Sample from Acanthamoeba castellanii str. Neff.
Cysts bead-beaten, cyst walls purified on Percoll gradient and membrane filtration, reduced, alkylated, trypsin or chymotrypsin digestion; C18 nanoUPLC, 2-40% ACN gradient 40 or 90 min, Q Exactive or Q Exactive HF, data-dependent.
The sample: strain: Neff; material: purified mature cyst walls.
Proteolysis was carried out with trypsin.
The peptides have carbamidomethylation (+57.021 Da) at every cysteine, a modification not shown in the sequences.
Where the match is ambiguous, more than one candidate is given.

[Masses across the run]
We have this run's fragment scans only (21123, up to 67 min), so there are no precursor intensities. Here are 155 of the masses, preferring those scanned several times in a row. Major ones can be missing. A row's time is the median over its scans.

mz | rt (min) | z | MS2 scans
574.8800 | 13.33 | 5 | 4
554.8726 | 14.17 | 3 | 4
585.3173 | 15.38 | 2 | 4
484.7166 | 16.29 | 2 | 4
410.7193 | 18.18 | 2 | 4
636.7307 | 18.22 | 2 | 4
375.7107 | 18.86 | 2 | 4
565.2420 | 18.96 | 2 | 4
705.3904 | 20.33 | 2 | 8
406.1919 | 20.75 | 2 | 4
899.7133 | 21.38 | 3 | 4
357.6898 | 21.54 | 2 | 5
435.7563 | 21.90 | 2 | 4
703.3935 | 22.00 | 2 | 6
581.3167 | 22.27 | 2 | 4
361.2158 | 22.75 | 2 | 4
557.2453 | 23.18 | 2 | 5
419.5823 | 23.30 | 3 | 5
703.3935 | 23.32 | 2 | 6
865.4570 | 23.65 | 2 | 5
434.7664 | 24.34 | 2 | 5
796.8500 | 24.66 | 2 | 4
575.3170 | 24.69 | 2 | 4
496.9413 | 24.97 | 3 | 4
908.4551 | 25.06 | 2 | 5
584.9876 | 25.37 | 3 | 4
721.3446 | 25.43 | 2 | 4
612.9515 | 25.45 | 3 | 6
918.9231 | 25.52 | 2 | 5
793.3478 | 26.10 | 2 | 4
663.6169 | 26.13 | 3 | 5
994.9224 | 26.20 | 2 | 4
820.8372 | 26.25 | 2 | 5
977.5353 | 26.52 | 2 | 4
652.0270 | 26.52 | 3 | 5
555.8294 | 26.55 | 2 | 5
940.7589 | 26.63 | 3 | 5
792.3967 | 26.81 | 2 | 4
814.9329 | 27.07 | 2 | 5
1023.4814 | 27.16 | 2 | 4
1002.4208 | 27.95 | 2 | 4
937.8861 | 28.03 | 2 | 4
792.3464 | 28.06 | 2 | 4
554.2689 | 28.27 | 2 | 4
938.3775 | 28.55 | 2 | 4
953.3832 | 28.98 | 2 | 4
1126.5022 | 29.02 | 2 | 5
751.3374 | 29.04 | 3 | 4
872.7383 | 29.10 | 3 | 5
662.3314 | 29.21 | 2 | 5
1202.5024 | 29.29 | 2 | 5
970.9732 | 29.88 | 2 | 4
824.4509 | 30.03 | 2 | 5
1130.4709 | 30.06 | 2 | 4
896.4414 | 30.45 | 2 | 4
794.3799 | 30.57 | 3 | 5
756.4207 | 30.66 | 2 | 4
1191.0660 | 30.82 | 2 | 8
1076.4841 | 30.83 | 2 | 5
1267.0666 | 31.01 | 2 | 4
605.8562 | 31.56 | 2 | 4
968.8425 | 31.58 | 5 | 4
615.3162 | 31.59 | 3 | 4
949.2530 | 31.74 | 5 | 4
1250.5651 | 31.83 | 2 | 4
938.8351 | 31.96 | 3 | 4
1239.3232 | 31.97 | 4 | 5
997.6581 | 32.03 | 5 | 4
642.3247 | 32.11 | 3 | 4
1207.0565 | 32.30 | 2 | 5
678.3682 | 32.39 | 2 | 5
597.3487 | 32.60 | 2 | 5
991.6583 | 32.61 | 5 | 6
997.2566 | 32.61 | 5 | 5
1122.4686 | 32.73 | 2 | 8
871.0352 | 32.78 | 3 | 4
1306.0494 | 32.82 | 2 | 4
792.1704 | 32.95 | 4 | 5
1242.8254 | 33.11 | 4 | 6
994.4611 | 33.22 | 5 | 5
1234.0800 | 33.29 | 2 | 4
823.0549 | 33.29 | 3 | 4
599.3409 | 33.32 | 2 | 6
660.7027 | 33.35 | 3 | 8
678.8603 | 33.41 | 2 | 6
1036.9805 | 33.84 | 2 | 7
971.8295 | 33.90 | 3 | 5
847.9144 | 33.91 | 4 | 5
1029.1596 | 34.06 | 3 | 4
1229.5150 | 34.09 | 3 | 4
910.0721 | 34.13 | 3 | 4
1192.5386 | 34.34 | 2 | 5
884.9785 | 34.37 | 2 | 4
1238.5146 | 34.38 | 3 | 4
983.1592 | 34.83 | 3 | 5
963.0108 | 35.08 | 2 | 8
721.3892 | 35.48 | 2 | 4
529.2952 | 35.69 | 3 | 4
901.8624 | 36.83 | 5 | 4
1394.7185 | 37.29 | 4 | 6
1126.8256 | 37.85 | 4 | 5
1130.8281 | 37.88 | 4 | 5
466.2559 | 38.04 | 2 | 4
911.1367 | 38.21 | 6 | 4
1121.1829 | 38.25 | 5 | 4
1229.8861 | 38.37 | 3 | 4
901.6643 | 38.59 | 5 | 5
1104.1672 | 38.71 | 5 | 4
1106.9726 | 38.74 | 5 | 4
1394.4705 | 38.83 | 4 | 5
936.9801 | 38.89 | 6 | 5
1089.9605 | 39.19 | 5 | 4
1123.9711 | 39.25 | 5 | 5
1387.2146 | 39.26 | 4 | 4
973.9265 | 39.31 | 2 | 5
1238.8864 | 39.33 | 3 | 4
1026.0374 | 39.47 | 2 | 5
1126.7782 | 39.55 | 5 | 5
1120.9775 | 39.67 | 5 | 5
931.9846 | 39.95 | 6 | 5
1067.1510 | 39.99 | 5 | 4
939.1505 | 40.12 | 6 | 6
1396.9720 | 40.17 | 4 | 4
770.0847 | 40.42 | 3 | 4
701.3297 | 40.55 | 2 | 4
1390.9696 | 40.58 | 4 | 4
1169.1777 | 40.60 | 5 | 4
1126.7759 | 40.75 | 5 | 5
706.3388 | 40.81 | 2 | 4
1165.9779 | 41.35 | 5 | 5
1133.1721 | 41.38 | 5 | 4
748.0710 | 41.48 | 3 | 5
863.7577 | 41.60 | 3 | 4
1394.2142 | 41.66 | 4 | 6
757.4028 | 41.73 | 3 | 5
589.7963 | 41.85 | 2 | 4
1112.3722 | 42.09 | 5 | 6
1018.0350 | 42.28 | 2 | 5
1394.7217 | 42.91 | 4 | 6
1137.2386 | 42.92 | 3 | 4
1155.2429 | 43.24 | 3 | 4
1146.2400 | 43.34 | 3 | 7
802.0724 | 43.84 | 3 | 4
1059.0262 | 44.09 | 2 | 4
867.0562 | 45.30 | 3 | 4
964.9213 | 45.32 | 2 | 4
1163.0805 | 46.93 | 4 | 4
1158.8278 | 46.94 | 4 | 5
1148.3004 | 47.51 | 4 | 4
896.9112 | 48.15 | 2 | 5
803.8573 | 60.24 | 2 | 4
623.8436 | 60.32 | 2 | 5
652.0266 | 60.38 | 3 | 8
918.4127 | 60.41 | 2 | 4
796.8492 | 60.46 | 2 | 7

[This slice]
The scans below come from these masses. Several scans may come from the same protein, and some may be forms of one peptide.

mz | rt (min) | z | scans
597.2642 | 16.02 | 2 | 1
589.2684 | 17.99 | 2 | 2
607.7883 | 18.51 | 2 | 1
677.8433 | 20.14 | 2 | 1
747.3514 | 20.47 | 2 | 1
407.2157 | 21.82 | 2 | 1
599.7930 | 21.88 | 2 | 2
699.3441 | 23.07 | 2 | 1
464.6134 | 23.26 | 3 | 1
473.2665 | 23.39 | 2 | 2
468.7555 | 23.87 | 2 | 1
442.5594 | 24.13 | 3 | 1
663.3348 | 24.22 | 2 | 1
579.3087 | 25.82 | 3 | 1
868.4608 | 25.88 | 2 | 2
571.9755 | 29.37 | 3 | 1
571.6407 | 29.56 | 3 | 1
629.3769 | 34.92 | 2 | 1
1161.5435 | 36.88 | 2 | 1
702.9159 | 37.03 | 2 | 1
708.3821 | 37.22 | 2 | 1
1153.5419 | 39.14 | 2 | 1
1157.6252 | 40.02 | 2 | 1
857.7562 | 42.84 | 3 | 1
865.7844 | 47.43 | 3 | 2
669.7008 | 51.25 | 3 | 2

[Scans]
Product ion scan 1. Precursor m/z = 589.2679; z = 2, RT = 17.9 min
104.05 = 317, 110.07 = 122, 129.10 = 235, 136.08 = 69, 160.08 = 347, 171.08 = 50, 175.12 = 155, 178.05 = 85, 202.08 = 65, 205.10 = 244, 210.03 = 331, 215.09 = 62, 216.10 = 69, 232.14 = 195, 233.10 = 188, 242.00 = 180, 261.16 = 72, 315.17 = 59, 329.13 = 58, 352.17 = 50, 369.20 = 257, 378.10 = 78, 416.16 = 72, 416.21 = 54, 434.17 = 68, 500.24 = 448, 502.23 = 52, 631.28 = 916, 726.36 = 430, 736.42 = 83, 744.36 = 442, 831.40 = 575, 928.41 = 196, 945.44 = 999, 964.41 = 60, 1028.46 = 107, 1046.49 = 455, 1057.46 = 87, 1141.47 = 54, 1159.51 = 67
Peak assignments:
- y1 +R, 175.12
- y2 +G, 232.14
- y3 +H, 369.20
- y4 +M, 500.24
- y5 +M, 631.28
- y6 +L, 744.36
- y7 +S, 831.40
- y8 +N, 945.44
- y9 +T, 1046.49
- b2 +MT, 233.10
- b4 +NS, 434.17
- y3-NH3, 352.17
- y8-NH3, 928.41
- b2-H2O, 215.09
- b3-H2O, 329.13
- b4-H2O, 416.16
- a2, 205.10
- NS internal, 202.08
- TN internal, 216.10
- NSL internal, 315.17
- M immonium, 104.05
- H immonium, 110.07
Likeliest peptide: MTNSLMMHGR
Match probability: 0.99
From: Small ribosomal subunit protein uS7 (ACA1_149890, L8HC77)

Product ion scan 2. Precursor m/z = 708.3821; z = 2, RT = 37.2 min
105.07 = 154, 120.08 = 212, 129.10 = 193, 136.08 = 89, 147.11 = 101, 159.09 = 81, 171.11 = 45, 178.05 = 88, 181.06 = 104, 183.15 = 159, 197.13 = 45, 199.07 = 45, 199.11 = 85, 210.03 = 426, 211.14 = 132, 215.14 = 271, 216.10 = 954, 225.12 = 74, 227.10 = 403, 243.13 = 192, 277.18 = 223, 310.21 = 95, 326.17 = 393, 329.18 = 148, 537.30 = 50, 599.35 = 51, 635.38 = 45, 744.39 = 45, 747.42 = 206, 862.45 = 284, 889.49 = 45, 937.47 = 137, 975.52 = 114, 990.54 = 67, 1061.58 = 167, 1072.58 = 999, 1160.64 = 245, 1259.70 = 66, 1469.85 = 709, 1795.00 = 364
Peak assignments:
- y1 +K, 147.11
- y6, 747.42
- y7 +D, 862.45
- y8 +L, 975.52
- y9 +P, 1072.58
- b2 +EL, 243.13
- y1-H2O, 129.10
- b2-H2O, 225.12
- b3-H2O, 326.17
- a2, 215.14
- F immonium, 120.08
- W immonium, 159.09
Likeliest peptide: ELTPLDGPLFWK
Match probability: 0.99
From: Uncharacterized protein (ACA1_231810, L8H870)

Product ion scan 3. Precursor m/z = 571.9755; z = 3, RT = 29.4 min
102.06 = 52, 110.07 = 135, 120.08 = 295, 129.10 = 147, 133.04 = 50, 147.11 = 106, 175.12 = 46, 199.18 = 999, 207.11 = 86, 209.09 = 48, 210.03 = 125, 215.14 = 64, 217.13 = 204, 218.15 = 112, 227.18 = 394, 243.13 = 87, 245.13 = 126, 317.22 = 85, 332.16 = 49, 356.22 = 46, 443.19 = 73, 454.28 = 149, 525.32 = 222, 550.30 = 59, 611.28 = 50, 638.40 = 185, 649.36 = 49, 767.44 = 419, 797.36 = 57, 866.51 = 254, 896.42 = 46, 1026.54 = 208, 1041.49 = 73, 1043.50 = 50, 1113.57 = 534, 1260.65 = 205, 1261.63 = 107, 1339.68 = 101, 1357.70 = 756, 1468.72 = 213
Peak assignments:
- y1 +K, 147.11
- y2 +A, 218.15
- y3 +V, 317.22
- y4 +H, 454.28
- y5 +A, 525.32
- y6 +I, 638.40
- y7 +E, 767.44
- y8 +V, 866.51
- y9 +C, 1026.54
- y10 +S, 1113.57
- y11 +F, 1260.65
- y12 +P, 1357.70
- b2 +II, 227.18
- b3 +E, 356.22
- y1-H2O, 129.10
- y12-H2O, 1339.68
- y13-H2O, 1468.72
- a2, 199.18
- IE-CO internal, 215.14
- PF-CO internal, 217.13
- IE internal, 243.13
- PF internal, 245.13
- PFS internal, 332.16
- E immonium, 102.06
- H immonium, 110.07
- F immonium, 120.08
- C(cam) immonium, 133.04
Likeliest peptide: IIEPFSCVEIAHVAK selected as M+1
Match probability: 0.99
From: PCI domain containing protein (ACA1_294920, L8HJQ1)

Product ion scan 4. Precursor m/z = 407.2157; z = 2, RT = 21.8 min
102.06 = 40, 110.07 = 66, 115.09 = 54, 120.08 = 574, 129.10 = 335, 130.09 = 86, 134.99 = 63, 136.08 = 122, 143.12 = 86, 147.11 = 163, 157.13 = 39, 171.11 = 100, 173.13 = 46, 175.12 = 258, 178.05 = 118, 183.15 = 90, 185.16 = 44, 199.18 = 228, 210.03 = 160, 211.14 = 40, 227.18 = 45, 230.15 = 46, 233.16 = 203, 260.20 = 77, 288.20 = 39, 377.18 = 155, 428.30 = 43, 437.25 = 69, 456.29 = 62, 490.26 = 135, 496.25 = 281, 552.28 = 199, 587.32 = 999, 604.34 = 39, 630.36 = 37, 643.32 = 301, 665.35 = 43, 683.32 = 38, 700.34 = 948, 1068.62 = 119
Peak assignments:
- y1 +R, 175.12
- y4 +GTY, 496.25
- y5 +F, 643.32
- y6 +G, 700.34
- b2 +IG, 171.11
- y6-NH3, 683.32
- a2, 143.12
- F immonium, 120.08
- Y immonium, 136.08
Likeliest peptide: IGFGTYR
Match probability: 0.95
From: Oxidoreductase like protein (ACA1_208970, L8H0T9)

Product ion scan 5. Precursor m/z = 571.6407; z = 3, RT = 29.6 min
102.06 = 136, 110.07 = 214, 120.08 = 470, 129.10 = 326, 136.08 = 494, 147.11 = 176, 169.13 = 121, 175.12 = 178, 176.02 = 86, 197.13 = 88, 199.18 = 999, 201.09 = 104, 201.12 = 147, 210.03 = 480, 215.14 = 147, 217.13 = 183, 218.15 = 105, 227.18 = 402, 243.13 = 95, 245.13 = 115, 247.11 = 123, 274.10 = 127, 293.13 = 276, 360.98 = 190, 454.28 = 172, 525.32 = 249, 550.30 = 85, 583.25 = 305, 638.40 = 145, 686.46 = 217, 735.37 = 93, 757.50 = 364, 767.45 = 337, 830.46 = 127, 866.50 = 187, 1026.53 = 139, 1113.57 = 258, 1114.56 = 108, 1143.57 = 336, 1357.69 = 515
Peak assignments:
- y1 +K, 147.11
- y2 +A, 218.15
- y4 +HV, 454.28
- y5 +A, 525.32
- y6 +I, 638.40
- y7 +E, 767.45
- y8 +V, 866.50
- y9 +C, 1026.53
- y10 +S, 1113.57
- y12 +PF, 1357.69
- b2 +II, 227.18
- y1-H2O, 129.10
- y2-NH3, 201.12
- y13-NH3 2+, 735.37
- a2, 199.18
- IE-CO internal, 215.14
- PF-CO internal, 217.13
- IE internal, 243.13
- PF internal, 245.13
- E immonium, 102.06
- H immonium, 110.07
- F immonium, 120.08
Likeliest peptide: IIEPFSCVEIAHVAK
Match probability: 0.99
From: PCI domain containing protein (ACA1_294920, L8HJQ1)

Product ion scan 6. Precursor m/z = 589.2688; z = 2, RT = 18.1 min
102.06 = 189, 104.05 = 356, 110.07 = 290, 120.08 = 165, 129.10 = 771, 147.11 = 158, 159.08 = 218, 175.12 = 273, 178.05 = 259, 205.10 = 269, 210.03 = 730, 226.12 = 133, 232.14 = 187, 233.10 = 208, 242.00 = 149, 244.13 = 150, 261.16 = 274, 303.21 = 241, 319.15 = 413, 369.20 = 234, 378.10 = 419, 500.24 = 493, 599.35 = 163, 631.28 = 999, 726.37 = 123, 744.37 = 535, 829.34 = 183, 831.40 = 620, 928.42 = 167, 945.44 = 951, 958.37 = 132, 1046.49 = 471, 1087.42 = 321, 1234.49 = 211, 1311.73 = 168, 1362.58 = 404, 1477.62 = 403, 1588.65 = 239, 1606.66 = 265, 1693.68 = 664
The same precursor as scan 1 and at about the same time. Recurring here: scan 1's y2, y3, y4, y5, y6, y7, y8 and y9.
Peak assignments:
- y1 +R, 175.12
- y2 +G, 232.14
- y3 +H, 369.20
- y4 +M, 500.24
- y5 +M, 631.28
- y6 +L, 744.37
- y7 +S, 831.40
- y8 +N, 945.44
- y9 +T, 1046.49
- b2 +MT, 233.10
- y8-NH3, 928.42
- a2, 205.10
- M immonium, 104.05
- H immonium, 110.07
Likeliest peptide: MTNSLMMHGR
Match probability: 0.99
From: Small ribosomal subunit protein uS7 (ACA1_149890, L8HC77)

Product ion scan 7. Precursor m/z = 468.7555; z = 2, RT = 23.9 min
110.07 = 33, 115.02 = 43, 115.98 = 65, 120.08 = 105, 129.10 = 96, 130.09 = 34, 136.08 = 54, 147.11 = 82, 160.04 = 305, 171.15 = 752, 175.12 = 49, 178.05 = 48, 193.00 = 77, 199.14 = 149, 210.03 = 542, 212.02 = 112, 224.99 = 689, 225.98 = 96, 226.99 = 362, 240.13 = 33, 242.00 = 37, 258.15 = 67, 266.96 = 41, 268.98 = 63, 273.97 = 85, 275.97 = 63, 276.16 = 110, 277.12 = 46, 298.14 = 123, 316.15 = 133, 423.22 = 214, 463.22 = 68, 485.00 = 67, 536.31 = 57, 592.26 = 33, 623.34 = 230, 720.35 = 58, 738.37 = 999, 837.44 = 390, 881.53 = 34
Peak assignments:
- y1 +K, 147.11
- y2 +E, 276.16
- y3 +F, 423.22
- y4 +L, 536.31
- y5 +S, 623.34
- y6 +D, 738.37
- y7 +V, 837.44
- b2 +VV, 199.14
- y1-H2O, 129.10
- y1-NH3, 130.09
- y2-H2O, 258.15
- y6-H2O, 720.35
- a2, 171.15
- FE internal, 277.12
- DSL-H2O internal, 298.14
- DSL internal, 316.15
- DSLF internal, 463.22
- F immonium, 120.08
Likeliest peptide: VVDSLFEK
Match probability: 0.99
From: PCI domain containing protein (ACA1_294920, L8HJQ1)

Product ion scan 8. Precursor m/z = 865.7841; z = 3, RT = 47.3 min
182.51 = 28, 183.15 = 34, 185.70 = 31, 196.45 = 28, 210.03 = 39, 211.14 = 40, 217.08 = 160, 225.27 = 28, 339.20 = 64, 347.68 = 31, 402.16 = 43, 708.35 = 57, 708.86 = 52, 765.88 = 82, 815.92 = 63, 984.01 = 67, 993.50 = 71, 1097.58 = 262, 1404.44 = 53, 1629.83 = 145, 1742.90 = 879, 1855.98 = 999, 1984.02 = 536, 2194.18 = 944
Peak assignments:
- y13 2+, 708.35
- y14 2+ +D, 765.88
- y15 +V, 1629.83
- y16 +L, 1742.90
- y17 +I, 1855.98
- y18 +Q, 1984.02
- y20 +PL, 2194.18
- y20 2+, 1097.58
- b2 +TD, 217.08
- b4 +AN, 402.16
- y18-NH3 2+, 984.01
- PL-CO internal, 183.15
- PL internal, 211.14
- PLQ internal, 339.20
Likeliest peptide: TDANPLQILVDAIINSGPREDSTR
Match probability: 0.90
From: Small ribosomal subunit protein uS7 (ACA1_149890, L8HC77)

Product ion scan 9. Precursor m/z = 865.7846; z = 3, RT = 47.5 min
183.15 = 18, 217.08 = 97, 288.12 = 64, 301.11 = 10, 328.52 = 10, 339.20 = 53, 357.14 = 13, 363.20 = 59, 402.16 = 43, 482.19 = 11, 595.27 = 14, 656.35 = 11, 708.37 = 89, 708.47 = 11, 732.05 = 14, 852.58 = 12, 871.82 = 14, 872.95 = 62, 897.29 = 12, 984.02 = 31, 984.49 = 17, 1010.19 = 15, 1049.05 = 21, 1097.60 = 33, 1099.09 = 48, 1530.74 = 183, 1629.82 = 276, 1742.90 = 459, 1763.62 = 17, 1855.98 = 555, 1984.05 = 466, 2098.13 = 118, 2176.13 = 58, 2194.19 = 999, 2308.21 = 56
The same precursor as scan 8 and at about the same time. The peaks in common include scan 8's b4, y13 2+, y15, y16, y17, y18, y20 and y20 2+.
Peak assignments:
- y3 +STR, 363.20
- y13 2+, 708.37
- y14 +D, 1530.74
- y15 +V, 1629.82
- y16 +L, 1742.90
- y17 +I, 1855.98
- y18 +Q, 1984.05
- y20 +PL, 2194.19
- y20 2+, 1097.60
- y21 +N, 2308.21
- b2 +TD, 217.08
- b3 +A, 288.12
- b4 +N, 402.16
- y18-NH3 2+, 984.02
- b5-NH3, 482.19
- b6-NH3, 595.27
- DAN internal, 301.11
- PLQ internal, 339.20
Likeliest peptide: TDANPLQILVDAIINSGPREDSTR
Match probability: 0.90
From: Small ribosomal subunit protein uS7 (ACA1_149890, L8HC77)

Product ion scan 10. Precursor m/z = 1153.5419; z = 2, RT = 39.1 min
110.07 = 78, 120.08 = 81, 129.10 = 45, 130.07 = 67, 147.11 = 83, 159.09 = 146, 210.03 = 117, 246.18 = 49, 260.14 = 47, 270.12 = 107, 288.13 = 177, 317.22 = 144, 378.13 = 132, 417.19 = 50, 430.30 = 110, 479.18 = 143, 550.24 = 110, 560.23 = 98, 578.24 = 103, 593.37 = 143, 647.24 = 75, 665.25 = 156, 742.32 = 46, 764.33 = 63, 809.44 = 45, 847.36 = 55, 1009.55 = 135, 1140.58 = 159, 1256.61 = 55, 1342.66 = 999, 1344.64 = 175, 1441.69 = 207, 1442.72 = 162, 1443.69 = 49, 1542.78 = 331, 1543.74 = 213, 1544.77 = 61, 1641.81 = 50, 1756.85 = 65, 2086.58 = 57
Peak assignments:
- y1 +K, 147.11
- y2 +V, 246.18
- y3 +A, 317.22
- y4 +I, 430.30
- y5 +Y, 593.37
- y7 +TD, 809.44
- y9 +SL, 1009.55
- y10 +M, 1140.58
- y12 +SD, 1342.66
- y14 +TV, 1542.78
- y15 +V, 1641.81
- y16 +D, 1756.85
- b2 +WT, 288.13
- b4 +FD, 550.24
- b5 +D, 665.25
- b6 +V, 764.33
- y1-H2O, 129.10
- b2-H2O, 270.12
- b3-H2O, 417.19
- b5-H2O, 647.24
- b7-H2O, 847.36
- a2, 260.14
- FDD internal, 378.13
- TFDD internal, 479.18
- F immonium, 120.08
- W immonium, 159.09
Likeliest peptide: WTFDDVTVSDMSLTDYIAVK
Match probability: 0.90
From: Small ribosomal subunit protein uS7 (ACA1_149890, L8HC77)

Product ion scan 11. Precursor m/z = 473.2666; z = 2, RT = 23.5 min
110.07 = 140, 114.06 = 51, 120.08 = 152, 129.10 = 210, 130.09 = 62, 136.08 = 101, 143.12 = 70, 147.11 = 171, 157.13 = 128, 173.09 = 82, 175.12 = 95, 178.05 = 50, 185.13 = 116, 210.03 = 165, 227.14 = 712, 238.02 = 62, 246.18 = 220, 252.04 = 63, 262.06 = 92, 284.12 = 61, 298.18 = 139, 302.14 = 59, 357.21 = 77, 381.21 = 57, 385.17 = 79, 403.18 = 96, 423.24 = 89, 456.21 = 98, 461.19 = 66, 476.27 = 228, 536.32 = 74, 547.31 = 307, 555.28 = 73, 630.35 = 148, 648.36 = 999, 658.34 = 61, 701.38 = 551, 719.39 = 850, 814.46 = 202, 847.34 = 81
Peak assignments:
- y1 +K, 147.11
- y2 +V, 246.18
- y4 +TE, 476.27
- y5 +A, 547.31
- y6 +T, 648.36
- y7 +A, 719.39
- b1 +(+42.01)-A, 114.06
- b2 +L, 227.14
- b3 +A, 298.18
- y1-H2O, 129.10
- y1-NH3, 130.09
- y3-H2O, 357.21
- y6-H2O, 630.35
- y7-H2O, 701.38
- b4-H2O, 381.21
- LA-CO internal, 157.13
- AT internal, 173.09
- LA internal, 185.13
- ATE-H2O internal, 284.12
- ATE internal, 302.14
- TATE internal, 403.18
Likeliest peptide: (+42.01)-ALATATEVK
Match probability: 0.99
From: Small ribosomal subunit protein uS7 (ACA1_149890, L8HC77)

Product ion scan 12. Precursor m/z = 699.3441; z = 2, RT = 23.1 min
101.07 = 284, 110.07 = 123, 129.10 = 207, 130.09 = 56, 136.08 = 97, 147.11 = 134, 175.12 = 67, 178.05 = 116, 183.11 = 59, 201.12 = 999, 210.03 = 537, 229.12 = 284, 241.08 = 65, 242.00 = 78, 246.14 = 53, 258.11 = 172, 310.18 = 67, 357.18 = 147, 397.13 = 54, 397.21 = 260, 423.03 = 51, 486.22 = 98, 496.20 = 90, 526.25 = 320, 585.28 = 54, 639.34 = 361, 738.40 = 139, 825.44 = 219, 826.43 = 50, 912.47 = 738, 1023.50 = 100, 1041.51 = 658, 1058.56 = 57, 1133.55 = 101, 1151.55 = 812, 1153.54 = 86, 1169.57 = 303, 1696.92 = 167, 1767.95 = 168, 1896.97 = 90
Peak assignments:
- y1 +K, 147.11
- y2 +Y, 310.18
- y3 +S, 397.21
- y4 +E, 526.25
- y5 +I, 639.34
- y6 +V, 738.40
- y7 +S, 825.44
- y8 +S, 912.47
- y9 +E, 1041.51
- y10 +Q, 1169.57
- b2 +DI, 229.12
- b3 +Q, 357.18
- b4 +E, 486.22
- y1-H2O, 129.10
- y1-NH3, 130.09
- y9-H2O, 1023.50
- y10-H2O, 1151.55
- a2, 201.12
- QE internal, 258.11
- Q immonium, 101.07
- Y immonium, 136.08
Likeliest peptide: DIQESSVIESYK
Match probability: 0.99
From: 40S ribosomal protein S26 (ACA1_061750, L8GW30)

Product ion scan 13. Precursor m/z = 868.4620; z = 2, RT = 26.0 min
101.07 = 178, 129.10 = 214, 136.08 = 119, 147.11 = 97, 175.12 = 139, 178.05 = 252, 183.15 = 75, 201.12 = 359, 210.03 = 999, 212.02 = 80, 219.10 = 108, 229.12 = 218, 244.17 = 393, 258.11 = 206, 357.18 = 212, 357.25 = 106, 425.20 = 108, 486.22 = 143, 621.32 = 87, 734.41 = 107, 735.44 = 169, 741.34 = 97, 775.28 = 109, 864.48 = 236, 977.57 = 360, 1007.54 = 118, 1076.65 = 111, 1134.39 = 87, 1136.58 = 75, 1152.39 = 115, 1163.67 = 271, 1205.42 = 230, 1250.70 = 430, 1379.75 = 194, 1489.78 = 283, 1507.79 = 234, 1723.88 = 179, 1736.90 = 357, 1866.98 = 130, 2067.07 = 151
Against scan 12, the neutral mass is about 338.24 Da heavier. Recurring here: that scan's b2, b3, b4 and y1. Moved by the same mass: that scan's y3 to 735.44 (y6 here), y4 to 864.48 (y7 here), y5 to 977.57 (y8 here), y6 to 1076.65 (y9 here), y7 to 1163.67 (y10 here).
Peak assignments:
- y1 +K, 147.11
- y2 +P, 244.17
- y3 +L, 357.25
- y6 +SYK, 735.44
- y7 +E, 864.48
- y8 +I, 977.57
- y9 +V, 1076.65
- y10 +S, 1163.67
- y11 +S, 1250.70
- y12 +E, 1379.75
- y13 +Q, 1507.79
- b2 +DI, 229.12
- b3 +Q, 357.18
- b4 +E, 486.22
- y1-H2O, 129.10
- y13-H2O, 1489.78
- b7-H2O, 741.34
- a2, 201.12
- QE internal, 258.11
- Q immonium, 101.07
- Y immonium, 136.08
Likeliest peptide: DIQESSVIESYKLPK
Match probability: 0.99
From: 40S ribosomal protein S26 (ACA1_061750, L8GW30)

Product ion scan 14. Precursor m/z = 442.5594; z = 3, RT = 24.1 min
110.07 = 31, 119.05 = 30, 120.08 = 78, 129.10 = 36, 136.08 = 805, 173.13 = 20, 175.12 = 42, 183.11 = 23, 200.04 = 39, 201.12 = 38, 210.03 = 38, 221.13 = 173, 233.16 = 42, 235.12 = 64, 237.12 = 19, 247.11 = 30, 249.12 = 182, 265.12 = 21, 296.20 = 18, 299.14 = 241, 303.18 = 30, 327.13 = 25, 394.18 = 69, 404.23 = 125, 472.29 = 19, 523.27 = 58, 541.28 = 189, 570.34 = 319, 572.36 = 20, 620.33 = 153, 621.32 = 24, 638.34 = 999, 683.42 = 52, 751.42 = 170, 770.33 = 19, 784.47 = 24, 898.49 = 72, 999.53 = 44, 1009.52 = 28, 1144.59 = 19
Peak assignments:
- y1 +R, 175.12
- y3 +AG, 303.18
- y4 +T, 404.23
- y5 +H, 541.28
- y6 +P, 638.34
- y7 +L, 751.42
- y8 +F, 898.49
- y9 +T, 999.53
- b2 +YY, 327.13
- y5-H2O, 523.27
- y6-H2O, 620.33
- y6-NH3, 621.32
- y10-H2O, 1144.59
- a2, 299.14
- TF-CO internal, 221.13
- PH internal, 235.12
- YT-CO internal, 237.12
- YT-H2O internal, 247.11
- TF internal, 249.12
- YT internal, 265.12
- H immonium, 110.07
- F immonium, 120.08
- Y immonium, 136.08
Likeliest peptide: YYTFLPHTAGR
Match probability: 0.99
From: Small ribosomal subunit protein uS7 (ACA1_149890, L8HC77)

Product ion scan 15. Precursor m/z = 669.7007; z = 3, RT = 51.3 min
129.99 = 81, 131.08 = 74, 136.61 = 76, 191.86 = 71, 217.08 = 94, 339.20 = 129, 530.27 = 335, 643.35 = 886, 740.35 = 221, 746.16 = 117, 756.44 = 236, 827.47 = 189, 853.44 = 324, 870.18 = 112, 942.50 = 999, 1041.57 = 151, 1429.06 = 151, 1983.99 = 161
Compared with scan 9, this peptide measures about 588.25 Da lighter. The peaks in common include that scan's b2. Moved by the same mass: scan 9's y14 to 942.50 (y9 here), y15 to 1041.57 (y10 here).
Peak assignments:
- y5, 530.27
- y6 +I, 643.35
- y7 +I, 756.44
- y8 +A, 827.47
- y9 +D, 942.50
- y10 +V, 1041.57
- b2 +TD, 217.08
- b7, 740.35
- b8 +I, 853.44
- PLQ internal, 339.20
Likeliest peptide: TDANPLQILVDAIINSGPR
Match probability: 0.99
From: Small ribosomal subunit protein uS7 (ACA1_149890, L8HC77)

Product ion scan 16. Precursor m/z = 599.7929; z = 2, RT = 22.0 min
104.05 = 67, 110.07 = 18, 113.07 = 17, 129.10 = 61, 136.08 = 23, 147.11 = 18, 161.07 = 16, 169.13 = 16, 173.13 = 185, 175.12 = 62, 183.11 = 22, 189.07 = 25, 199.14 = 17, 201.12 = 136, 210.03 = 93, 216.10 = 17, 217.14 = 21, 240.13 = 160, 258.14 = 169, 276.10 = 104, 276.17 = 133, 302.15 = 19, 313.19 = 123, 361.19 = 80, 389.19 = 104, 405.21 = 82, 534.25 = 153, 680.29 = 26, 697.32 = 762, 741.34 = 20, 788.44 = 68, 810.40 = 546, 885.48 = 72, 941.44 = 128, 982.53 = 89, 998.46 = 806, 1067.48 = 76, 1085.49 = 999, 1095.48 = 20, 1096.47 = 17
Peak assignments:
- y1 +R, 175.12
- y2 +T, 276.17
- y3 +E, 405.21
- y4 +E, 534.25
- y5 +Y, 697.32
- y6 +I, 810.40
- y7 +M, 941.44
- y8 +G, 998.46
- y9 +S, 1085.49
- b2 +IS, 201.12
- b3 +G, 258.14
- b4 +M, 389.19
- y5-NH3, 680.29
- y9-H2O, 1067.48
- b2-H2O, 183.11
- b3-H2O, 240.13
- a2, 173.13
- a4, 361.19
- GM-CO internal, 161.07
- GM internal, 189.07
- SGM internal, 276.10
- GMI internal, 302.15
- M immonium, 104.05
- Y immonium, 136.08
Likeliest peptide: ISGMIYEETR
Match probability: 0.99
From: Histone H4 (ACA1_265870, L8HII7)

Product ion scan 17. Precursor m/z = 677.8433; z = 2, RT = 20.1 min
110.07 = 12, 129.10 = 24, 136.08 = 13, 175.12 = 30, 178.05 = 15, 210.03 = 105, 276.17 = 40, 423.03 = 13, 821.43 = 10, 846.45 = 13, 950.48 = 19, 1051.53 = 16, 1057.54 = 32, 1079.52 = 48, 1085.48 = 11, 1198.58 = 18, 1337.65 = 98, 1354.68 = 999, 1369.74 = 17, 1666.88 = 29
Compared with scan 16, this peptide measures about 156.10 Da heavier. Recurring here: scan 16's y1, y2 and y9.
Peak assignments:
- y1 +R, 175.12
- y2 +T, 276.17
- y9, 1085.48
- y10 +I, 1198.58
- b7, 821.43
- b8 +E, 950.48
- b9 +E, 1079.52
- a9, 1051.53
- precursor, 1354.68
- Y immonium, 136.08
Likeliest peptide: RISGMIYEETR
Match probability: 0.90
From: Histone H4 (ACA1_265870, L8HII7)

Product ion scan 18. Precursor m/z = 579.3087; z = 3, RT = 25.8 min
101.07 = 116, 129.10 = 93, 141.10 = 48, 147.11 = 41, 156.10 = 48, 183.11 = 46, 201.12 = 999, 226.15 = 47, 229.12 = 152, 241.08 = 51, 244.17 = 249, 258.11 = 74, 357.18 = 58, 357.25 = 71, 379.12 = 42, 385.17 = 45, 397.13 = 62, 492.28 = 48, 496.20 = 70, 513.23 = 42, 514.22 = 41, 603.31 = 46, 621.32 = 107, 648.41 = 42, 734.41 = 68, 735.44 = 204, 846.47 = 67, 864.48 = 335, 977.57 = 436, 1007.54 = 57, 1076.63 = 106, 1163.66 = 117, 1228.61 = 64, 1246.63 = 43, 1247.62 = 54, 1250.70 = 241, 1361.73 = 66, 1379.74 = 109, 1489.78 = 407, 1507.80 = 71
Same neutral mass as scan 13, at another charge and at about the same time. Shared peaks include that scan's y6, y7, y8, y9, y10, y11, y12 and y13.
Peak assignments:
- y1 +K, 147.11
- y2 +P, 244.17
- y3 +L, 357.25
- y5 +YK, 648.41
- y6 +S, 735.44
- y7 +E, 864.48
- y8 +I, 977.57
- y9 +V, 1076.63
- y10 +S, 1163.66
- y11 +S, 1250.70
- y12 +E, 1379.74
- y13 +Q, 1507.80
- b2 +DI, 229.12
- b3 +Q, 357.18
- y1-H2O, 129.10
- y2-H2O, 226.15
- y7-H2O, 846.47
- y12-H2O, 1361.73
- y13-H2O, 1489.78
- a2, 201.12
- QE internal, 258.11
- SYKL internal, 492.28
- Q immonium, 101.07
Likeliest peptide: DIQESSVIESYKLPK
Match probability: 0.99
From: 40S ribosomal protein S26 (ACA1_061750, L8GW30)

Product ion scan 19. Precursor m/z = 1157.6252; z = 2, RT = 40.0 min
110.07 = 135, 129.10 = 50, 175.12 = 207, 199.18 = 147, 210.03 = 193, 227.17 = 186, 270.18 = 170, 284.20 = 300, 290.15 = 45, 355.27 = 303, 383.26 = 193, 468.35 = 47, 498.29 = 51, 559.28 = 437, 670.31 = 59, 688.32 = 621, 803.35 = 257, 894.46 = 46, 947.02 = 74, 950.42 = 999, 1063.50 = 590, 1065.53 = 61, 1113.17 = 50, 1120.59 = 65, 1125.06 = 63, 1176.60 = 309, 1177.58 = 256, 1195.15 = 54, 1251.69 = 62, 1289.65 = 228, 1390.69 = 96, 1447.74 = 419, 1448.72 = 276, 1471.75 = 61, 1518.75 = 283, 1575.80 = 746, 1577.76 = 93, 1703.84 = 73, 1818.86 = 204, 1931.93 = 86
Peak assignments:
- y1 +R, 175.12
- y2 +D, 290.15
- y5 +PTA, 559.28
- y6 +E, 688.32
- y7 +D, 803.35
- y8 +F, 950.42
- y9 +I, 1063.50
- y13, 1447.74
- y15 +GA, 1575.80
- b2 +LL, 227.17
- b3 +G, 284.20
- b4 +V, 383.26
- y6-H2O, 670.31
- a2, 199.18
- a4, 355.27
- LGV internal, 270.18
Likeliest peptide: LLGVLDQGAGTLLIFDEPTADR
Match probability: 0.90
From: PCI domain containing protein (ACA1_294920, L8HJQ1)

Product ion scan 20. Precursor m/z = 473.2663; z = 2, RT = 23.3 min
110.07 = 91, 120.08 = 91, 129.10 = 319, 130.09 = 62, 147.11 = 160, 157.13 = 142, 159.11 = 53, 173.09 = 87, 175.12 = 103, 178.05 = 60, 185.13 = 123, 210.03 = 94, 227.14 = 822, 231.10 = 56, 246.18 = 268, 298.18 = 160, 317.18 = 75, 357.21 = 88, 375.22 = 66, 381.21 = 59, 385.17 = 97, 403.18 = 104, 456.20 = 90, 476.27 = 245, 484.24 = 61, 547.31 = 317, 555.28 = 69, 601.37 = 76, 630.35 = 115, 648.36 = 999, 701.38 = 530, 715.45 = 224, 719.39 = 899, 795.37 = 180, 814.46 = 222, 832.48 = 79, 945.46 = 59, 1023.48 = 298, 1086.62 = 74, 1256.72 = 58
The same precursor as scan 11 and at about the same time. Shared peaks include scan 11's b2, b3, y1, y2, y4, y5, y6 and y7.
Peak assignments:
- y1 +K, 147.11
- y2 +V, 246.18
- y3 +E, 375.22
- y4 +T, 476.27
- y5 +A, 547.31
- y6 +T, 648.36
- y7 +A, 719.39
- y8 +L, 832.48
- b2 +(+42.01)-AL, 227.14
- b3 +A, 298.18
- y1-H2O, 129.10
- y1-NH3, 130.09
- y3-H2O, 357.21
- y6-H2O, 630.35
- y7-H2O, 701.38
- y8-H2O, 814.46
- b4-H2O, 381.21
- LA-CO internal, 157.13
- AT internal, 173.09
- LA internal, 185.13
- TE internal, 231.10
- TATE internal, 403.18
Likeliest peptide: (+42.01)-ALATATEVK
Match probability: 0.99
From: Small ribosomal subunit protein uS7 (ACA1_149890, L8HC77)

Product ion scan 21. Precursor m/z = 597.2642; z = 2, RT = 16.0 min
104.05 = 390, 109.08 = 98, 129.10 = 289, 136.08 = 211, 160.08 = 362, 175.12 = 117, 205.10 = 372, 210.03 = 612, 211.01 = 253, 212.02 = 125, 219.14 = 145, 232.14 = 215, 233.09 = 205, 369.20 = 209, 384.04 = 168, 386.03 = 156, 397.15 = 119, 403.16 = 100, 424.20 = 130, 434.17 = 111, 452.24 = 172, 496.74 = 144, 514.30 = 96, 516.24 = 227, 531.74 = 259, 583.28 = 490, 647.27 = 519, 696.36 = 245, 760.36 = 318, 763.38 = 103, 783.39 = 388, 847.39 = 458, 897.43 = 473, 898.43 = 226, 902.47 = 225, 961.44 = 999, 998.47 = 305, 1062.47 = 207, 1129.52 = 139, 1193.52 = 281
Compared with scan 6, this peptide measures about 15.99 Da heavier. Shared peaks include that scan's b2, y1, y2 and y3. Moved by the same mass: that scan's y4 to 516.24, y5 to 647.27, y6 to 760.36, y7 to 847.39, y8 to 961.44.
Peak assignments:
- y1 +R, 175.12
- y2 +G, 232.14
- y3 +H, 369.20
- y4 +M(+15.99), 516.24
- y5 +M, 647.27
- y6 +L, 760.36
- y7 +S, 847.39
- y7 2+, 424.20
- y8 +N, 961.44
- y9 +T, 1062.47
- y9 2+, 531.74
- b2 +MT, 233.09
- b4 +NS, 434.17
- y4-CH4SO, 452.24
- y5-CH4SO, 583.28
- y6-CH4SO, 696.36
- y7-CH4SO, 783.39
- y8-CH4SO, 897.43
- a2, 205.10
- precursor, 1193.52
- M immonium, 104.05
Likeliest peptide: MTNSLMM(+15.99)HGR
Match probability: 0.95
From: Small ribosomal subunit protein uS7 (ACA1_149890, L8HC77)

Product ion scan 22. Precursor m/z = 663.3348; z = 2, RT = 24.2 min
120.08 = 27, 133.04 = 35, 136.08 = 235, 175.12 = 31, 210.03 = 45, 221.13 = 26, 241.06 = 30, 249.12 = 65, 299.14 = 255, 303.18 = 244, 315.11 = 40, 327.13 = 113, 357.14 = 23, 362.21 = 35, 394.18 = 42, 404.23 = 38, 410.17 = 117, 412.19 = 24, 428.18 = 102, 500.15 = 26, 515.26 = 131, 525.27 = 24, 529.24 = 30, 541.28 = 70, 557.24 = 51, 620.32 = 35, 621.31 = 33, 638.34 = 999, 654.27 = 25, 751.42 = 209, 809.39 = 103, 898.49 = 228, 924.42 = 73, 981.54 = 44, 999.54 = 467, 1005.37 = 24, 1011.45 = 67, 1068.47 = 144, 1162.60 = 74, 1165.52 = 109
Same neutral mass as scan 14, at another charge and at about the same time. The peaks in common include scan 14's y1, y3, y4, y5, y6, y7, y8 and y9.
Peak assignments:
- y1 +R, 175.12
- y3 +AG, 303.18
- y4 +T, 404.23
- y5 +H, 541.28
- y6 +P, 638.34
- y7 +L, 751.42
- y8 +F, 898.49
- y9 +T, 999.54
- y10 +Y, 1162.60
- b2 +YY, 327.13
- b3 +T, 428.18
- y6-H2O, 620.32
- y6-NH3, 621.31
- b3-H2O, 410.17
- b4-H2O, 557.24
- a2, 299.14
- TF-CO internal, 221.13
- TF internal, 249.12
- TFL internal, 362.21
- YTF-H2O internal, 394.18
- YTF internal, 412.19
- YTFL internal, 525.27
- F immonium, 120.08
- Y immonium, 136.08
Likeliest peptide: YYTFLPHTAGR
Match probability: 0.99
From: Small ribosomal subunit protein uS7 (ACA1_149890, L8HC77)
Apparently also in the isolation window: CPGSDFFPDQR [z=2] - b3 315.11, y4 515.26, y6 809.39, y7 924.42, y8 1011.45, y9 1068.47, y10 1165.52

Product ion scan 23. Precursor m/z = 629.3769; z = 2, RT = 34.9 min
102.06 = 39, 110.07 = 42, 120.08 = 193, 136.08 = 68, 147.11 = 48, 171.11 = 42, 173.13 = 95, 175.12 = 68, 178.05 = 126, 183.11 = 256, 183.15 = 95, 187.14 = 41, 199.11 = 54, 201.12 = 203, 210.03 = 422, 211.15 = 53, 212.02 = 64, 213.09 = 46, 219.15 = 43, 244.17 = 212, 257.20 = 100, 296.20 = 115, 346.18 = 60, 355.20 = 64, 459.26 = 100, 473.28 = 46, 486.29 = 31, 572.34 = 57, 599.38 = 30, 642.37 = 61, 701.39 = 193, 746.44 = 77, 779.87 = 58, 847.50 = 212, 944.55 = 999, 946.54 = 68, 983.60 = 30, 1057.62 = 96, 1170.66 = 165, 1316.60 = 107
Peak assignments:
- y1 +K, 147.11
- y2 +P, 244.17
- y4 +LE, 486.29
- y5 +I, 599.38
- y6 +F, 746.44
- y7 +T, 847.50
- y8 +P, 944.55
- y9 +L, 1057.62
- b2 +VT, 201.12
- y3-H2O, 355.20
- b2-H2O, 183.11
- b3-H2O, 296.20
- a2, 173.13
- PT-CO internal, 171.11
- LP-CO internal, 183.15
- PT internal, 199.11
- LP internal, 211.15
- PTF internal, 346.18
- LPTF internal, 459.26
- PTFIL internal, 572.34
- PTFILE internal, 701.39
- E immonium, 102.06
- F immonium, 120.08
Likeliest peptide: VTLPTFILEPK
Match probability: 0.99
From: Oxysterolbinding protein-like protein 8 isoform b, putative (ACA1_329470, L8GK41)

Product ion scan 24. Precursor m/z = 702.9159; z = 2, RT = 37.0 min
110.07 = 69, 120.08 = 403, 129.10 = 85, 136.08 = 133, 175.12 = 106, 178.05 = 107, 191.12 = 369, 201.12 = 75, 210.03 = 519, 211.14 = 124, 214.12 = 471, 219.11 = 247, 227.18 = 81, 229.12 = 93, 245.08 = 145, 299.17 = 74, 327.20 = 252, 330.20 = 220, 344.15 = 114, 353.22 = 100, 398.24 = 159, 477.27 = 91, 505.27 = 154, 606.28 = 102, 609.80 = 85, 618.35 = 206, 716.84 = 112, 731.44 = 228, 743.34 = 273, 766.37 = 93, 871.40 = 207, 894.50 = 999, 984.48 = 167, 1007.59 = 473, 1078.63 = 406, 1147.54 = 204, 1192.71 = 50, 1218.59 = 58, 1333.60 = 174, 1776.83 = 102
Peak assignments:
- y1 +R, 175.12
- y5, 505.27
- y6 +L, 618.35
- y7 +L, 731.44
- y8 +Y, 894.50
- y9 +I, 1007.59
- y10 +A, 1078.63
- b2 +VN, 214.12
- b3 +L, 327.20
- b4 +A, 398.24
- LL internal, 227.18
- NLA internal, 299.17
- Y immonium, 136.08
Likeliest peptide: VNLAIYLLTTGAR
Match probability: 0.99
From: Small ribosomal subunit protein uS7 (ACA1_149890, L8HC77)

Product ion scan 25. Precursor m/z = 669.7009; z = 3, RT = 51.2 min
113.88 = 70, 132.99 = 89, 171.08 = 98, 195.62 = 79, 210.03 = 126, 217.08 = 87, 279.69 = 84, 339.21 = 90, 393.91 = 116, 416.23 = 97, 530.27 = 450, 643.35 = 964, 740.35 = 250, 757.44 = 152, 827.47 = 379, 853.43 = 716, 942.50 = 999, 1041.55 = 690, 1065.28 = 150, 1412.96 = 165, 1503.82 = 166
The same precursor as scan 15 and at about the same time. The peaks in common include scan 15's b2, b7, b8, y5, y6, y8, y9 and y10.
Peak assignments:
- y4, 416.23
- y5 +N, 530.27
- y6 +I, 643.35
- y8 +AI, 827.47
- y9 +D, 942.50
- y10 +V, 1041.55
- b2 +TD, 217.08
- b7, 740.35
- b8 +I, 853.43
Likeliest peptide: TDANPLQILVDAIINSGPR
Match probability: 0.99
From: Small ribosomal subunit protein uS7 (ACA1_149890, L8HC77)

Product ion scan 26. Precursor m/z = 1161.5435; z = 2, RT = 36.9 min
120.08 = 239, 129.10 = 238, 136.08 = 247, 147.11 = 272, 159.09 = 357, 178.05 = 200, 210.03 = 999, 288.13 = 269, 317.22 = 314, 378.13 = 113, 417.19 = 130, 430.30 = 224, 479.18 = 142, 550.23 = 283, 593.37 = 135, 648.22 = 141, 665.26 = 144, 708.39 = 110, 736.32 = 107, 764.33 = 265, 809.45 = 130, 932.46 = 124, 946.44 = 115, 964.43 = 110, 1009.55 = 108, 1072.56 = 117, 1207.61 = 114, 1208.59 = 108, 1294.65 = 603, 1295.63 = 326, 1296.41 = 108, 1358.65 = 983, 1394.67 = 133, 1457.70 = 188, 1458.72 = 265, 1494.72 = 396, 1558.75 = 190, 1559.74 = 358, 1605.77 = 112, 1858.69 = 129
Compared with scan 10, this peptide measures about 16.00 Da heavier. Shared peaks include scan 10's b5, b6, y1, y3, y4, y5, y7 and y9. Shifted by that mass: scan 10's y12 to 1358.65, y14 to 1558.75.
Peak assignments:
- y1 +K, 147.11
- y3 +AV, 317.22
- y4 +I, 430.30
- y5 +Y, 593.37
- y6 +D, 708.39
- y7 +T, 809.45
- y9 +SL, 1009.55
- y12 +SDM(+15.99), 1358.65
- y13 +V, 1457.70
- y14 +T, 1558.75
- b2 +WT, 288.13
- b4 +FD, 550.23
- b5 +D, 665.26
- b6 +V, 764.33
- b8 +TV, 964.43
- y1-H2O, 129.10
- y11-CH4SO, 1207.61
- y12-CH4SO, 1294.65
- b3-H2O, 417.19
- b8-H2O, 946.44
- FDD internal, 378.13
- TFDD internal, 479.18
- F immonium, 120.08
- Y immonium, 136.08
- W immonium, 159.09
- y14 13C, 1559.74
Likeliest peptide: WTFDDVTVSDM(+15.99)SLTDYIAVK
Match probability: 0.99
From: Small ribosomal subunit protein uS7 (ACA1_149890, L8HC77)

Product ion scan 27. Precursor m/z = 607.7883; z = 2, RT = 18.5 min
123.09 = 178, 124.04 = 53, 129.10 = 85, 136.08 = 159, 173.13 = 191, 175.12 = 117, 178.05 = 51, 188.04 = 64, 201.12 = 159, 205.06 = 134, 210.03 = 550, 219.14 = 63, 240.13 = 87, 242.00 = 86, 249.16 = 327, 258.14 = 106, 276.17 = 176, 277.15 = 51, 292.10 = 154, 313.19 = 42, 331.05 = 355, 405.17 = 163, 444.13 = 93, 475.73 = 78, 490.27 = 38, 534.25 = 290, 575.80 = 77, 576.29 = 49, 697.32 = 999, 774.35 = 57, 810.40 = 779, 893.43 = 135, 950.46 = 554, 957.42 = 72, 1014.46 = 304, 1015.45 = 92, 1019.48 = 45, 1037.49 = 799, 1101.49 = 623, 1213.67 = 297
Compared with scan 16, the neutral mass is about 15.99 Da heavier. Recurring here: scan 16's b2, b3, y1, y2, y4, y5 and y6. Shifted by that mass: that scan's y8 to 1014.46, y9 to 1101.49.
Peak assignments:
- y1 +R, 175.12
- y2 +T, 276.17
- y4 +EE, 534.25
- y5 +Y, 697.32
- y6 +I, 810.40
- y8 +GM(+15.99), 1014.46
- y9 +S, 1101.49
- b2 +IS, 201.12
- b3 +G, 258.14
- y8-CH4SO, 950.46
- y9-CH4SO, 1037.49
- b3-H2O, 240.13
- a2, 173.13
- GM(+15.99) internal, 205.06
- IY-CO internal, 249.16
- IY internal, 277.15
- SGM(+15.99) internal, 292.10
- Y immonium, 136.08
Likeliest peptide: ISGM(+15.99)IYEETR
Match probability: 0.99
From: Histone H4 (ACA1_265870, L8HII7)

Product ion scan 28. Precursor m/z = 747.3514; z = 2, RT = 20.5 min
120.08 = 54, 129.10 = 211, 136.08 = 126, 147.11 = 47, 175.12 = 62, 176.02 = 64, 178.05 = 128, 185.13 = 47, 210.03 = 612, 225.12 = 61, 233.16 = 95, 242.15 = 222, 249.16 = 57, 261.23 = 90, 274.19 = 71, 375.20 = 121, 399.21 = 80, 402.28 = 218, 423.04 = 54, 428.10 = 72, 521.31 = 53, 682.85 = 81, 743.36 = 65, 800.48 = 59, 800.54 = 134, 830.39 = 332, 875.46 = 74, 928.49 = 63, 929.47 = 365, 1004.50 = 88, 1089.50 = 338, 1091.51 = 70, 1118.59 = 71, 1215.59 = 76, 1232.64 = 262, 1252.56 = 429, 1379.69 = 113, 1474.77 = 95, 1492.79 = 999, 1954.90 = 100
Peak assignments:
- y1 +R, 175.12
- y3 +HS, 399.21
- y6 +CAI, 743.36
- y7 +S, 830.39
- y8 +V, 929.47
- y9 +C, 1089.50
- y10 +Y, 1252.56
- b2 +LQ, 242.15
- b2-NH3, 225.12
- Y immonium, 136.08
Likeliest peptide: LQYCVSCAIHSR
Match probability: 0.99
From: 40S ribosomal protein S26 (ACA1_061750, L8GW30)

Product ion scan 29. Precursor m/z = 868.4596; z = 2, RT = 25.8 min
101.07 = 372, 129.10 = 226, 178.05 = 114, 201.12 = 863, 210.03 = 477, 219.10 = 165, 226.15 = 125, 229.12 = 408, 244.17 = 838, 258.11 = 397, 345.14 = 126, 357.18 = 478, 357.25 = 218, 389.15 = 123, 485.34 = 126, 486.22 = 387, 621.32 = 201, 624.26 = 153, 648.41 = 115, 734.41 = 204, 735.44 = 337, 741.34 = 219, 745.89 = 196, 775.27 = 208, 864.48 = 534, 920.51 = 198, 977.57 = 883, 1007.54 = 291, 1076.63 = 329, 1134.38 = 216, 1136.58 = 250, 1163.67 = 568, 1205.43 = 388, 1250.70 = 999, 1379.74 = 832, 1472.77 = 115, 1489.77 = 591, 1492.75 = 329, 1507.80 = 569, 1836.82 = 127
Same neutral mass as scan 18, at another charge and at about the same time. The peaks in common include that scan's y6, y7, y8, y9, y10, y11, y12 and y13.
Peak assignments:
- y2 +PK, 244.17
- y3 +L, 357.25
- y4 +K, 485.34
- y5 +Y, 648.41
- y6 +S, 735.44
- y7 +E, 864.48
- y8 +I, 977.57
- y9 +V, 1076.63
- y10 +S, 1163.67
- y11 +S, 1250.70
- y12 +E, 1379.74
- y13 +Q, 1507.80
- b2 +DI, 229.12
- b3 +Q, 357.18
- b4 +E, 486.22
- b13, 1492.75
- y1-H2O, 129.10
- y2-H2O, 226.15
- y13-H2O, 1489.77
- y13-NH3 2+, 745.89
- b7-H2O, 741.34
- a2, 201.12
- QE internal, 258.11
- QES internal, 345.14
- Q immonium, 101.07
Likeliest peptide: DIQESSVIESYKLPK
Match probability: 0.99
From: 40S ribosomal protein S26 (ACA1_061750, L8GW30)

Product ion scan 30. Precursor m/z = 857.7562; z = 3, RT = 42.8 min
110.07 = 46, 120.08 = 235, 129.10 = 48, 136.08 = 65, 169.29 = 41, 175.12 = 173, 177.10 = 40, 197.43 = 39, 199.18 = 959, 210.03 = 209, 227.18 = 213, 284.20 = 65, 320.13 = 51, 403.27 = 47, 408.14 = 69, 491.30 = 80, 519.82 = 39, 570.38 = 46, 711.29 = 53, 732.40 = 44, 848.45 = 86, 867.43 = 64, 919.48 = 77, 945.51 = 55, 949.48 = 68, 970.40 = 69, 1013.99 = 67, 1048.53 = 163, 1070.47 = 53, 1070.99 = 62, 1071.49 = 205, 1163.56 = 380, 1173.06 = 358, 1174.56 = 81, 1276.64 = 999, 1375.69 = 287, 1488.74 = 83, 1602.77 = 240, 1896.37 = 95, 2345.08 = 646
Peak assignments:
- y1 +R, 175.12
- y4 +STK, 491.30
- y7 +EEV, 848.45
- y8 +A, 919.48
- y9 +E, 1048.53
- y10 +D, 1163.56
- y11 +L, 1276.64
- y12 +V, 1375.69
- y15 2+ +MNL, 867.43
- y18 2+ +DEY, 1070.99
- y20 +GF, 2345.08
- y20 2+, 1173.06
- b2 +II, 227.18
- b3 +G, 284.20
- a2, 199.18
- GFD internal, 320.13
- DEY internal, 408.14
- F immonium, 120.08
- Y immonium, 136.08
Likeliest peptide: IIGFDEYMNLVLDEAEEVSTKR
Match probability: 0.99
From: Small nuclear ribonucleoprotein E (ACA1_061520, L8GWT6)

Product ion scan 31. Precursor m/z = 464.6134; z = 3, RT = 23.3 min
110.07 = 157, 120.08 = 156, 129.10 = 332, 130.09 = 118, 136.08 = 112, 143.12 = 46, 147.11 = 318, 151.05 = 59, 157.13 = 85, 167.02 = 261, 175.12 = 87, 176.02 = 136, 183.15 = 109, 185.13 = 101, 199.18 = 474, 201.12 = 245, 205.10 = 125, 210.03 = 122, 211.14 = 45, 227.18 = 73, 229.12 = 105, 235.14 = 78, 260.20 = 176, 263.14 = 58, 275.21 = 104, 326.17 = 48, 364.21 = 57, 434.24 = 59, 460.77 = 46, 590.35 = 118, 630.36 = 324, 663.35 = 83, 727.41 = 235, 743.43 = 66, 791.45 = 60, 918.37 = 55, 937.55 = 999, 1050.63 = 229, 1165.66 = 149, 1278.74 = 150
Peak assignments:
- y1 +K, 147.11
- y2 +K, 275.21
- y5 +SVE, 590.35
- y6 +H, 727.41
- y6 2+, 364.21
- y8 +PI, 937.55
- y9 +L, 1050.63
- y10 +D, 1165.66
- y11 +I, 1278.74
- b2 +II, 227.18
- y1-H2O, 129.10
- y1-NH3, 130.09
- a2, 199.18
- LP-CO internal, 183.15
- ID-CO internal, 201.12
- LP internal, 211.14
- ID internal, 229.12
- DLP internal, 326.17
- PIHSVE internal, 663.35
- H immonium, 110.07
Likeliest peptide: IIDLPIHSVEKK
Match probability: 0.99
From: PCI domain containing protein (ACA1_294920, L8HJQ1)

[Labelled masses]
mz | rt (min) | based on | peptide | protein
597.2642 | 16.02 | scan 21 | MTNSLMM(+15.99)HGR | Small ribosomal subunit protein uS7 (L8HC77)
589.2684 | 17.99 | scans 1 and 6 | MTNSLMMHGR | Small ribosomal subunit protein uS7 (L8HC77)
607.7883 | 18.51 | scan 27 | ISGM(+15.99)IYEETR | Histone H4 (L8HII7)
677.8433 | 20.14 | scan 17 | RISGMIYEETR | Histone H4 (L8HII7)
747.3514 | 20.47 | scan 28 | LQYCVSCAIHSR | 40S ribosomal protein S26 (L8GW30)
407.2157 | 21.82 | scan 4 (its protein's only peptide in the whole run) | IGFGTYR | Oxidoreductase like protein (L8H0T9) (rests on one peptide)
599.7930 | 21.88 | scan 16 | ISGMIYEETR | Histone H4 (L8HII7)
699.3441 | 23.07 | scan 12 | DIQESSVIESYK | 40S ribosomal protein S26 (L8GW30)
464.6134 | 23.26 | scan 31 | IIDLPIHSVEKK | PCI domain containing protein (L8HJQ1)
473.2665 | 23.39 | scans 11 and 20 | (+42.01)-ALATATEVK | Small ribosomal subunit protein uS7 (L8HC77)
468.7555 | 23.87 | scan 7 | VVDSLFEK | PCI domain containing protein (L8HJQ1)
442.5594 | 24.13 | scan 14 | YYTFLPHTAGR | Small ribosomal subunit protein uS7 (L8HC77)
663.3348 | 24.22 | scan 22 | YYTFLPHTAGR | Small ribosomal subunit protein uS7 (L8HC77)
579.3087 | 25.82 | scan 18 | DIQESSVIESYKLPK | 40S ribosomal protein S26 (L8GW30)
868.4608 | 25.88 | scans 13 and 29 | DIQESSVIESYKLPK | 40S ribosomal protein S26 (L8GW30)
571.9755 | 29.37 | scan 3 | IIEPFSCVEIAHVAK selected as M+1 | PCI domain containing protein (L8HJQ1)
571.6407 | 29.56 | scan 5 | IIEPFSCVEIAHVAK | PCI domain containing protein (L8HJQ1)
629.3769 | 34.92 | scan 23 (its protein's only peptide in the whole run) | VTLPTFILEPK | Oxysterolbinding protein-like protein 8 isoform b, putative (L8GK41) (rests on one peptide)
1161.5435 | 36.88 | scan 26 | WTFDDVTVSDM(+15.99)SLTDYIAVK | Small ribosomal subunit protein uS7 (L8HC77)
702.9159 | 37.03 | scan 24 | VNLAIYLLTTGAR | Small ribosomal subunit protein uS7 (L8HC77)
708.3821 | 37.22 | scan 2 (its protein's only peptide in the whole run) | ELTPLDGPLFWK | Uncharacterized protein (L8H870) (rests on one peptide)
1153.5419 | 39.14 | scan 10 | WTFDDVTVSDMSLTDYIAVK | Small ribosomal subunit protein uS7 (L8HC77)
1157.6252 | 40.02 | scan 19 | LLGVLDQGAGTLLIFDEPTADR | PCI domain containing protein (L8HJQ1)
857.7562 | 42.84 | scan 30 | IIGFDEYMNLVLDEAEEVSTKR | Small nuclear ribonucleoprotein E (L8GWT6)
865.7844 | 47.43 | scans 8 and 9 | TDANPLQILVDAIINSGPREDSTR | Small ribosomal subunit protein uS7 (L8HC77)
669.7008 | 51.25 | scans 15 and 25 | TDANPLQILVDAIINSGPR | Small ribosomal subunit protein uS7 (L8HC77)

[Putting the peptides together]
- Scans 1, 6, 8, 9, 10, 11, 14, 15, 20, 21, 22, 24, 25 and 26: 7 peptides of Small ribosomal subunit protein uS7 (ACA1_149890, L8HC77). These scans cover residues 2-10, 15-34, 39-49, 66-75, 98-121 and 141-153 of its 198 residues.
- Scans 3, 5, 7, 19 and 31: 4 peptides of PCI domain containing protein (ACA1_294920, L8HJQ1). These scans cover residues 83-109, 119-140 and 155-162 of its 171 residues.
- Scans 12, 13, 18, 28 and 29: 3 peptides of 40S ribosomal protein S26 (ACA1_061750, L8GW30). These scans cover residues 52-66 and 71-82 of its 123 residues.
- Scans 16, 17 and 27: 2 peptides of Histone H4 (ACA1_265870, L8HII7). These scans cover residues 53-63 of its 110 residues.